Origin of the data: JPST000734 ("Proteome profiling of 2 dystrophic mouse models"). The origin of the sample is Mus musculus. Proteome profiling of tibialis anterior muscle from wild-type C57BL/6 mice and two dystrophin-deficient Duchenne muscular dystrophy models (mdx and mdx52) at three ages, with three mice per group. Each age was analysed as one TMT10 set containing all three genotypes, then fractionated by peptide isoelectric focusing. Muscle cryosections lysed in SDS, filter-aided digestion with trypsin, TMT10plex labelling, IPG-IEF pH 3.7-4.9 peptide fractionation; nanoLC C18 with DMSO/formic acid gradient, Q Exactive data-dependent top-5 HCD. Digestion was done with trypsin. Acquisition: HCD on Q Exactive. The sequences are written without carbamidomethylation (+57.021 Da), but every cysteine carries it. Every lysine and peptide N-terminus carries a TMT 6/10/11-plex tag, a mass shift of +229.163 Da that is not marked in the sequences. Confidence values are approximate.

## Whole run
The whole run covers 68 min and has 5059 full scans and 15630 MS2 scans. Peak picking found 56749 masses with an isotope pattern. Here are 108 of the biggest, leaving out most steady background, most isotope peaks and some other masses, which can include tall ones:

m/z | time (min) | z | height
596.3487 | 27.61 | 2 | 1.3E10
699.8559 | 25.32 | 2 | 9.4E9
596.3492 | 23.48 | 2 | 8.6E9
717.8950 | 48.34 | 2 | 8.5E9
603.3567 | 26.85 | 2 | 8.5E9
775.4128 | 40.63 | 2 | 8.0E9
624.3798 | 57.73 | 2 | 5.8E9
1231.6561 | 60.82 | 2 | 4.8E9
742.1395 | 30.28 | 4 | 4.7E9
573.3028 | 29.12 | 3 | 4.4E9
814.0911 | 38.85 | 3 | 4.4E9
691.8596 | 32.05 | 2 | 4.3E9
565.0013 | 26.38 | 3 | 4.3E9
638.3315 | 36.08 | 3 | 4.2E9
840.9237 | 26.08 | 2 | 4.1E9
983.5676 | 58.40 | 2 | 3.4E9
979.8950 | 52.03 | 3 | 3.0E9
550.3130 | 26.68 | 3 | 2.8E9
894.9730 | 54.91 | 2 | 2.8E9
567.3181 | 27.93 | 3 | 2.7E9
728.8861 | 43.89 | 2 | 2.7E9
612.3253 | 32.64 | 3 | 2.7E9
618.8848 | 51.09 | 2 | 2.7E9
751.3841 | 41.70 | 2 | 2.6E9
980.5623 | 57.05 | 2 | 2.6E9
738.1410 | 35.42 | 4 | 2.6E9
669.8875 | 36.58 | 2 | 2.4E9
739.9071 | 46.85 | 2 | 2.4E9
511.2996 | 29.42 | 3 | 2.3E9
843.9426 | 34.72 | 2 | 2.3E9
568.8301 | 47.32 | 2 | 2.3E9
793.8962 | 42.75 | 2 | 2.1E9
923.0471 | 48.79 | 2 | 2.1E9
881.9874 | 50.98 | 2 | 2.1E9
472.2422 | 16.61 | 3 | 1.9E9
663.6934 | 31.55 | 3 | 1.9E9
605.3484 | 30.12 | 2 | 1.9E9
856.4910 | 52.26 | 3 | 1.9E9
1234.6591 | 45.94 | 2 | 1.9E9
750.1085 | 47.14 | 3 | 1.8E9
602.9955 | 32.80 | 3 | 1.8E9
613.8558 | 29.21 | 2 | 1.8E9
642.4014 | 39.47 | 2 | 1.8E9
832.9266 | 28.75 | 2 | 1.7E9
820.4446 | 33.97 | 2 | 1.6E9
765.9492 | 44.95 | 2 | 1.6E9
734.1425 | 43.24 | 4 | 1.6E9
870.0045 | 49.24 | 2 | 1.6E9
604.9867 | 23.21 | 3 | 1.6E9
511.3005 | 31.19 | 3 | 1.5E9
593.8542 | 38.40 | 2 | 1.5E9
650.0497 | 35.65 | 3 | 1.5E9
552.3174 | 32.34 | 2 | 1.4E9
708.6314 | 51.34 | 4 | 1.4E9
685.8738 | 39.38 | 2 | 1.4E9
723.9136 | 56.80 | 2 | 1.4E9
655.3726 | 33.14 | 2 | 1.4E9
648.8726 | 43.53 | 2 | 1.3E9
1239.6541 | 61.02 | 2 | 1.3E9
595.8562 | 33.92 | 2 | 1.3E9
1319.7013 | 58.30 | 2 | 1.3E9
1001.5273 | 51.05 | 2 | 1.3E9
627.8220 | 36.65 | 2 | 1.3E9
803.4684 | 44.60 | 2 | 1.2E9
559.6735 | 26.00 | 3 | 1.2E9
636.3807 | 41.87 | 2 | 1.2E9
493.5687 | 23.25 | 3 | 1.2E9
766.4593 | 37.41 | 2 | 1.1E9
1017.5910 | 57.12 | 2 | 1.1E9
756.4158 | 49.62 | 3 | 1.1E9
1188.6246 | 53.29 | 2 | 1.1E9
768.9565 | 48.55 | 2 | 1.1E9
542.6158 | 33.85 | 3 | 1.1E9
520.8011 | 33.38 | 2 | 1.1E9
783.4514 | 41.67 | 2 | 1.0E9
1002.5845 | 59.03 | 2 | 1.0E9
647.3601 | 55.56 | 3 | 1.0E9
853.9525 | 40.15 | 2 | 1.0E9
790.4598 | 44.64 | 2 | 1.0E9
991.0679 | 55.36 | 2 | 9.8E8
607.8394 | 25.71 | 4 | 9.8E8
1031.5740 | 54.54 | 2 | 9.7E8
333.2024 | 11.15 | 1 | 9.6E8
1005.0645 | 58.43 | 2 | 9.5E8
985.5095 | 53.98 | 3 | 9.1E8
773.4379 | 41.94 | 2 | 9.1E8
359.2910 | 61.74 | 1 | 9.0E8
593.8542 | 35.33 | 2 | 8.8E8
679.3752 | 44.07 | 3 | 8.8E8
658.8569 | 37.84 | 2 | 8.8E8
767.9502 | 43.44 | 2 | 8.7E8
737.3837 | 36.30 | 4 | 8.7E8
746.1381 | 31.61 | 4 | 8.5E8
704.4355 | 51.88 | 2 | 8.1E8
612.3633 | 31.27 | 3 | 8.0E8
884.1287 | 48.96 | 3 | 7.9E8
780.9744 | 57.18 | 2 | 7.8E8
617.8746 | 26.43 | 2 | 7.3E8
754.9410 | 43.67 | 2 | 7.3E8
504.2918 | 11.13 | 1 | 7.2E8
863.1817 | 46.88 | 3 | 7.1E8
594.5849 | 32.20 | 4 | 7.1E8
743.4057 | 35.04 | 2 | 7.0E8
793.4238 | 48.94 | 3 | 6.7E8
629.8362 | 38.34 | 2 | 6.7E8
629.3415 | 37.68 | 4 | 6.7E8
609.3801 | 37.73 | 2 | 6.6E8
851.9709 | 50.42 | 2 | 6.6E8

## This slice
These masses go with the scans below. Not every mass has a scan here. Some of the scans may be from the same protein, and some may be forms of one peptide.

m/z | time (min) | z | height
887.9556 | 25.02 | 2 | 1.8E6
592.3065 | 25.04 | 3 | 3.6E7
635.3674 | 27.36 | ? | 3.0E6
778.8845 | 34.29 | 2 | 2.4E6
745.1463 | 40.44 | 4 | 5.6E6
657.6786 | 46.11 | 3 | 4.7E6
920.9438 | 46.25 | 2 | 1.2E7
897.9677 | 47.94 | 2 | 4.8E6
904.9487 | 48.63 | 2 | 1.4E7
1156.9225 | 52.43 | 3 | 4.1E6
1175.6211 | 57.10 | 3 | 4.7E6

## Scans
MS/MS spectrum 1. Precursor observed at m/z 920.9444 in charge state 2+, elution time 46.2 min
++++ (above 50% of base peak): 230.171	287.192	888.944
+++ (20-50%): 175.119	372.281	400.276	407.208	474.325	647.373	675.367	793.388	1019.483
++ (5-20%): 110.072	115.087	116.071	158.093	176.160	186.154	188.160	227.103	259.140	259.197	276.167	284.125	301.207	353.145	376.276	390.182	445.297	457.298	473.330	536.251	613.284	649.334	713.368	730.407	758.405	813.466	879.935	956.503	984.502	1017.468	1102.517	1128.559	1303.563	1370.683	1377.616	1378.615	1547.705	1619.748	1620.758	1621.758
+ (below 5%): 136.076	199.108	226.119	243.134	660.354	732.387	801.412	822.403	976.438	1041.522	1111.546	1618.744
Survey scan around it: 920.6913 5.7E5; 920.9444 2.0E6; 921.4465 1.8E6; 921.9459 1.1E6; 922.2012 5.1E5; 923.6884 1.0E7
ID: GIGW(diox)M(ox)PEGSIEMTR (high)
Protein: Nebulin (Neb, A0A571BF58)
Assignments: 158.093 y1-NH3, 175.119 y1, 230.171 cleaved tag, 259.140 y2-NH3, 259.197 a1, 276.167 y2, 284.125 int. PEG, 287.192 b1, 372.281 a2, 390.182 y3-NH3, 400.276 b2, 407.208 y3, 457.298 b3, 536.251 y4, 613.284 int. PEGSIE, 647.373 a4, 649.334 y5, 675.367 b4, 758.405 b5-CH4SO, 793.388 y7, 822.403 b5, 888.944 parent-CH4SO^2+, 984.502 b7-CH4SO, 1019.483 y9, 1041.522 b8-CH4SO, 1102.517 y10-CH4SO, 1128.559 b9-CH4SO, 1370.683 b11-CH4SO, 1377.616 y12-CH4SO, 1378.615 y12-CH4SO iso1, 1547.705 b12-H2O

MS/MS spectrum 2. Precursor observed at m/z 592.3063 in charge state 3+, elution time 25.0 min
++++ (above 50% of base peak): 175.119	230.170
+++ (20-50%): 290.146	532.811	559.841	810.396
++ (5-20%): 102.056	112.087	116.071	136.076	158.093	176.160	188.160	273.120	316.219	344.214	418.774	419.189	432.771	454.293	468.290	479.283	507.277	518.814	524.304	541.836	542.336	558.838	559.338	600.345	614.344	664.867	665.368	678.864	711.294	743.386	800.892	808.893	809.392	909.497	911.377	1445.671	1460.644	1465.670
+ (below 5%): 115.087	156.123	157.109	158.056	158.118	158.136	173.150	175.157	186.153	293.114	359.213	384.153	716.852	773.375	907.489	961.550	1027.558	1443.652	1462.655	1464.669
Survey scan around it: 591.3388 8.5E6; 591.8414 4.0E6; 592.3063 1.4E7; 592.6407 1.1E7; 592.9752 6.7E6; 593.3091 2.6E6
ID: NYKAEYEEDR (very high)
Protein: Nebulin (Neb, A0A571BF58)
Assignments: 102.056 imm E, 112.087 imm R-NH3, 136.076 imm Y, 157.109 y1-H2O, 158.093 y1-NH3, 175.119 y1, 230.170 cleaved tag, 273.120 y2-NH3, 290.146 y2, 293.114 int. EY, 316.219 a1, 344.214 b1, 419.189 y3, 432.771 b3^2+, 468.290 b4^2+, 479.283 a2, 507.277 b2, 532.811 b5^2+, 614.344 b6^2+, 678.864 b7^2+, 711.294 y5, 743.386 b8^2+, 800.892 b9^2+, 911.377 y7

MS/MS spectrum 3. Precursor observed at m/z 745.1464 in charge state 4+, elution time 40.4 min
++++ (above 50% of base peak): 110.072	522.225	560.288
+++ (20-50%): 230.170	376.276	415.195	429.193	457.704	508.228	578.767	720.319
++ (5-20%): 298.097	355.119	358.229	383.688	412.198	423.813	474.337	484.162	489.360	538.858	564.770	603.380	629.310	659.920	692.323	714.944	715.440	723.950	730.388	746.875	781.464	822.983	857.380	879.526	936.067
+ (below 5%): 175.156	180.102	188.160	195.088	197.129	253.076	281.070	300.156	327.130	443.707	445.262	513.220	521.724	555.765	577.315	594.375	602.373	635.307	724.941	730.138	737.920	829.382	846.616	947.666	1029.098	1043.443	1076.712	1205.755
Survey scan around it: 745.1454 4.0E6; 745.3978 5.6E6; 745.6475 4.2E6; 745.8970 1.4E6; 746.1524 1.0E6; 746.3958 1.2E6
ID: QSDCHGEIIM(ox)DQLEETKLK (very high)
Protein: CD59A glycoprotein (Cd59a, O55186)
Assignments: 110.072 imm H, 195.088 int. HG, 230.170 cleaved tag, 298.097 int. CH, 300.156 int. GEI, 355.119 int. CHG, 358.229 b1, 376.276 y1, 423.813 y3^2+, 429.193 b5^2+, 445.262 b2, 457.704 b6^2+, 474.337 y4^2+, 484.162 int. CHGE, 489.360 y2, 513.220 b7-H2O^2+, 522.225 b7^2+, 538.858 y5^2+, 560.288 b3, 578.767 b8^2+, 594.375 y6-H2O^2+, 603.380 y6^2+, 635.307 b9^2+, 659.920 y7^2+, 692.323 a4, 714.944 y8-H2O^2+, 715.440 y8-NH3^2+, 720.319 b4, 723.950 y8^2+, 781.464 y9^2+, 829.382 a5, 846.616 y3, 857.380 b5, 947.666 y4, 1043.443 b7, 1076.712 y5, 1205.755 y6

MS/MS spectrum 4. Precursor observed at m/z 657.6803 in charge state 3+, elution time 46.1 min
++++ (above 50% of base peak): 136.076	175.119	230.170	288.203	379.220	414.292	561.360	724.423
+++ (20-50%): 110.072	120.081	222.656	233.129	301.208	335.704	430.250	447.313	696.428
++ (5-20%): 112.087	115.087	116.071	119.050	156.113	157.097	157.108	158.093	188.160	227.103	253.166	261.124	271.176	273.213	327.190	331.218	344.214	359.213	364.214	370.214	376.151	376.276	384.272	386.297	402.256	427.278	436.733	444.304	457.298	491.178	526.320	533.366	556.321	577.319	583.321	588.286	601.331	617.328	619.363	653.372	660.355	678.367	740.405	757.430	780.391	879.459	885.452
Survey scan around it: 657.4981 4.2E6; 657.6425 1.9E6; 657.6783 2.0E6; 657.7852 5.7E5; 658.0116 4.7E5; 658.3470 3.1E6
ID: ALFYPYN(deam)DSPELRR (high); else ALFYPYNDSPELRR with an M+1 precursor (very low)
Protein: Nebulin (Neb, A0A571BF58)
Assignments, taking the likeliest candidate: 112.087 imm R-NH3, 120.081 imm F, 136.076 imm Y, 157.108 y1-H2O, 158.093 y1-NH3, 175.119 y1, 222.656 y3^2+, 227.103 int. PE, 230.170 cleaved tag, 233.129 int. YP-CO, 261.124 int. YP, 273.213 a1, 301.208 b1, 327.190 y5-NH3^2+, 331.218 y2, 335.704 y5^2+, 370.214 y6-H2O^2+, 376.151 int. PYN(deam), 379.220 y6^2+, 386.297 a2, 414.292 b2, 427.278 y3-NH3, 436.733 y7^2+, 444.304 y3, 491.178 int. PYN(deam)D, 533.366 a3, 556.321 y4-NH3, 561.360 b3, 653.372 y5-NH3, 696.428 a4, 724.423 b4, 740.405 y6-NH3, 757.430 y6

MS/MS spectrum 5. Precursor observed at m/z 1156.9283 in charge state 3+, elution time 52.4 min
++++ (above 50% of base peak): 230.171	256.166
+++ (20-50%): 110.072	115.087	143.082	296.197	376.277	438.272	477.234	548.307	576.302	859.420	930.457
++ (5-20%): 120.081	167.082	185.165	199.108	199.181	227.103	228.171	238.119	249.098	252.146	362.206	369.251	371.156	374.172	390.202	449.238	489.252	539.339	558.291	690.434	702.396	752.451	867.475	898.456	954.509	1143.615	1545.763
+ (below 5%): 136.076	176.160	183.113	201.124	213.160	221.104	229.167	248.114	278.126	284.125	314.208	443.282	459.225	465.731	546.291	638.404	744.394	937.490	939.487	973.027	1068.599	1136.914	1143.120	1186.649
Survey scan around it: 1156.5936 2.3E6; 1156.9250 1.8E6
ID: CSVPADAPEFIQHRVNAYNLSDNVYK with an M+3 precursor (moderate); else CSVPADAPEFIQ(deam)HRVNAYNLSDNVYK with an M+2 precursor (very low)
Protein: Nebulin (Neb, A0A571BF58)
Assignments, taking the likeliest candidate: 110.072 imm H, 120.081 imm F, 136.076 imm Y, 183.113 int. LS-H2O, 199.108 int. PE-CO, 201.124 int. LS, 227.103 int. PE, 230.171 cleaved tag, 284.125 int. PAD, 362.206 a1, 374.172 int. PEF, 376.277 y1, 390.202 b1, 449.238 a2, 459.225 b2-H2O, 477.234 b2, 539.339 y2, 548.307 a3, 558.291 b3-H2O, 576.302 b3, 638.404 y3, 744.394 b5, 752.451 y4, 859.420 b6, 867.475 y5, 930.457 b7, 937.490 y6-NH3, 954.509 y6, 1545.763 b25^2+

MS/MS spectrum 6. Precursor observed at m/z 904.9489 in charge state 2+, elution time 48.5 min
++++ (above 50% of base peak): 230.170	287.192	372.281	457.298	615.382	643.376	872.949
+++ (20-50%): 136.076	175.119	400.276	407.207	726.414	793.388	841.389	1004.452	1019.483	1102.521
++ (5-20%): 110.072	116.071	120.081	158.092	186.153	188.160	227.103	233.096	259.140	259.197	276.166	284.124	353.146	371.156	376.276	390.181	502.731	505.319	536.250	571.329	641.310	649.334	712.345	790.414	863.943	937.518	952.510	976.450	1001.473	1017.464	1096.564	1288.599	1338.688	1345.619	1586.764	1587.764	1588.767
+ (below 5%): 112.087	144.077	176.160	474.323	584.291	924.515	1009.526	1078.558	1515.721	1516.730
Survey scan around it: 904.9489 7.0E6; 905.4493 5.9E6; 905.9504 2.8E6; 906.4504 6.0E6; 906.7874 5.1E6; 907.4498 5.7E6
Against scan 1, the neutral mass is about 31.99 Da lighter. Shared peaks include that scan's b3, y1, y2, y3, y4, y5, y7 and y9. Moved by the same mass: that scan's b4 to 643.376, b5 to 790.414.
ID: GIGWM(ox)PEGSIEMTR (very high)
Protein: Nebulin (Neb, A0A571BF58)
Assignments: 112.087 imm R-NH3, 158.092 y1-NH3, 175.119 y1, 227.103 int. PE, 230.170 cleaved tag, 233.096 int. MT, 259.140 y2-NH3, 259.197 a1, 276.166 y2, 284.124 int. PEG, 287.192 b1, 371.156 int. PEGS, 372.281 a2, 390.181 y3-NH3, 400.276 b2, 407.207 y3, 457.298 b3, 536.250 y4, 615.382 a4, 643.376 b4, 649.334 y5, 726.414 b5-CH4SO, 790.414 b5, 793.388 y7, 872.949 parent-CH4SO^2+, 952.510 b7-CH4SO, 1001.473 y9-H2O, 1009.526 b8-CH4SO, 1019.483 y9, 1096.564 b9-CH4SO, 1102.521 y10-CH4SO, 1288.599 y11-CH4SO, 1338.688 b11-CH4SO, 1345.619 y12-CH4SO, 1515.721 b12-H2O, 1516.730 b12-H2O iso1

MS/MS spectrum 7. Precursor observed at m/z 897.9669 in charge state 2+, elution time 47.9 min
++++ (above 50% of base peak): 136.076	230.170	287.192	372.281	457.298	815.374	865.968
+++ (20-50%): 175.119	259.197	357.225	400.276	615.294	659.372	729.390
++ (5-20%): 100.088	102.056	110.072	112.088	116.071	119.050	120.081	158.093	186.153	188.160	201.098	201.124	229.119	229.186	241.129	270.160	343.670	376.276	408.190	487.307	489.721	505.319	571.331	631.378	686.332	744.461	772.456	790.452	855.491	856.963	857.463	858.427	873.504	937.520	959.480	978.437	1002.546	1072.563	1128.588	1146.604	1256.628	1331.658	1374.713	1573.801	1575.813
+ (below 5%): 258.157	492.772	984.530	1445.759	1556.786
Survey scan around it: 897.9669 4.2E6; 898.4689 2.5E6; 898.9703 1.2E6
ID: GIGW(ox)LTEGSVEVM(ox)R (high)
Protein: Nebulin (Neb, A0A571BF58)
Assignments: 102.056 imm E, 112.088 imm R-NH3, 158.093 y1-NH3, 175.119 y1, 230.170 cleaved tag, 258.157 y2-CH4SO, 259.197 a1, 287.192 b1, 357.225 y3-CH4SO, 372.281 a2, 400.276 b2, 457.298 b3, 631.378 a4, 659.372 b4, 729.390 y7-CH4SO, 744.461 a5, 772.456 b5, 855.491 b6-H2O, 858.427 y8-CH4SO, 865.968 parent-CH4SO^2+, 873.504 b6, 959.480 y9-CH4SO, 984.530 b7-H2O, 1002.546 b7, 1072.563 y10-CH4SO, 1128.588 b9-H2O, 1146.604 b9, 1331.658 y12-CH4SO, 1374.713 b11

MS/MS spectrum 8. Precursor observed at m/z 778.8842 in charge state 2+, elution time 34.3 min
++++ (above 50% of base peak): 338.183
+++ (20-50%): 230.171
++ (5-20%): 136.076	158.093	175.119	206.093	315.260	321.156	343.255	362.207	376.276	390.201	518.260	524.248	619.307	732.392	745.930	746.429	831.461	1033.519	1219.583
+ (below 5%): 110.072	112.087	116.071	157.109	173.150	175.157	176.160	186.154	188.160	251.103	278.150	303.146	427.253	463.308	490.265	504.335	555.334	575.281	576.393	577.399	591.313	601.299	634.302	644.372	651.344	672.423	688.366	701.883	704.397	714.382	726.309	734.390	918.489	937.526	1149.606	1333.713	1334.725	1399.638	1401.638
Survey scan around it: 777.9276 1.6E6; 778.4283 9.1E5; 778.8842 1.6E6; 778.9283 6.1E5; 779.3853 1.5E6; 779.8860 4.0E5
ID: CQTLVSDADYR (very high)
Protein: Nebulin (Neb, A0A571BF58)
Assignments: 112.087 imm R-NH3, 136.076 imm Y, 157.109 y1-H2O, 158.093 y1-NH3, 175.119 y1, 230.171 cleaved tag, 321.156 y2-NH3, 338.183 y2, 362.207 a1, 390.201 b1, 490.265 a2, 518.260 b2, 524.248 y4, 575.281 y10-H2O^2+, 591.313 a3, 601.299 b3-H2O, 619.307 b3, 704.397 a4, 714.382 b4-H2O, 726.309 y6, 732.392 b4, 831.461 b5, 918.489 b6, 1033.519 b7, 1219.583 b9

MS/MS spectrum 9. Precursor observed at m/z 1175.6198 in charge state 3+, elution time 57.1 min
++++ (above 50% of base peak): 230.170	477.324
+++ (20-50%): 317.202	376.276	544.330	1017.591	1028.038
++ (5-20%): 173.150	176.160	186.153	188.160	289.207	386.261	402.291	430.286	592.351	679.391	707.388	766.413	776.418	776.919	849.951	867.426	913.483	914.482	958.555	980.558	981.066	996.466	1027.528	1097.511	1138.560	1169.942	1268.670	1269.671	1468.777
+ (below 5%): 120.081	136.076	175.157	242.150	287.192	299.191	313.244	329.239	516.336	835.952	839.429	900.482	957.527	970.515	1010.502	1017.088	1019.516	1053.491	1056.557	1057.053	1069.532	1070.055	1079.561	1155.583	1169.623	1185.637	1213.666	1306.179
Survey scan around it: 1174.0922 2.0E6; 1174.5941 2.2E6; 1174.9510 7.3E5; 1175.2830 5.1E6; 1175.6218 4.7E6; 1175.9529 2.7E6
ID: SINYCETPKFQLDTVLQNFSSDTK with an M+2 precursor (very high)
Protein: Nebulin (Neb, A0A571BF58)
Assignments: 120.081 imm F, 136.076 imm Y, 230.170 cleaved tag, 242.150 int. QL, 289.207 a1, 317.202 b1, 376.276 y1, 402.291 a2, 430.286 b2, 477.324 y2, 516.336 a3, 544.330 b3, 592.351 y3, 679.391 y4, 707.388 b4, 766.413 y5, 776.418 b9^2+, 776.919 b9^2+ iso1, 839.429 a5, 849.951 b10^2+, 867.426 b5, 913.483 y6, 914.482 y6 iso1, 958.555 int. PKFQLD, 970.515 b12^2+, 996.466 b6, 1010.502 y7-NH3, 1019.516 b13-NH3^2+, 1027.528 y7, 1028.038 b13^2+, 1070.055 b14-NH3^2+, 1097.511 b7, 1138.560 y8-NH3, 1155.583 y8, 1213.666 y17^2+, 1268.670 y9, 1269.671 y9 iso1, 1468.777 y11

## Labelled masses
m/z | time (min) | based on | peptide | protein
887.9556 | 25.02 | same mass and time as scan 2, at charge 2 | NYKAEYEEDR | Neb
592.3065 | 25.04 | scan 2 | NYKAEYEEDR | Neb
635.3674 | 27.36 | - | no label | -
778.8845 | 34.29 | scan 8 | CQTLVSDADYR | Neb
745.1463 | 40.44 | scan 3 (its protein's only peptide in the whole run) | QSDCHGEIIM(ox)DQLEETKLK | Cd59a (rests on one peptide)
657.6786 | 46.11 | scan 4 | ALFYPYN(deam)DSPELRR | Neb
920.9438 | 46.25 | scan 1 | GIGW(diox)M(ox)PEGSIEMTR | Neb
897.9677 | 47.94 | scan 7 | GIGW(ox)LTEGSVEVM(ox)R | Neb
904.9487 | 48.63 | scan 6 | GIGWM(ox)PEGSIEMTR | Neb
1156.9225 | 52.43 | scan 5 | CSVPADAPEFIQHRVNAYNLSDNVYK with an M+3 precursor (uncertain) | Neb
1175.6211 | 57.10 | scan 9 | SINYCETPKFQLDTVLQNFSSDTK with an M+2 precursor | Neb

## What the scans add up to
- Scans 1, 2, 4, 5, 6, 7, 8 and 9: 7 peptides of Nebulin (Neb, A0A571BF58). These scans cover residues 211-224, 393-416, 452-461, 779-804, 2610-2620, 4117-4130 and 4360-4373 of its 7523 residues.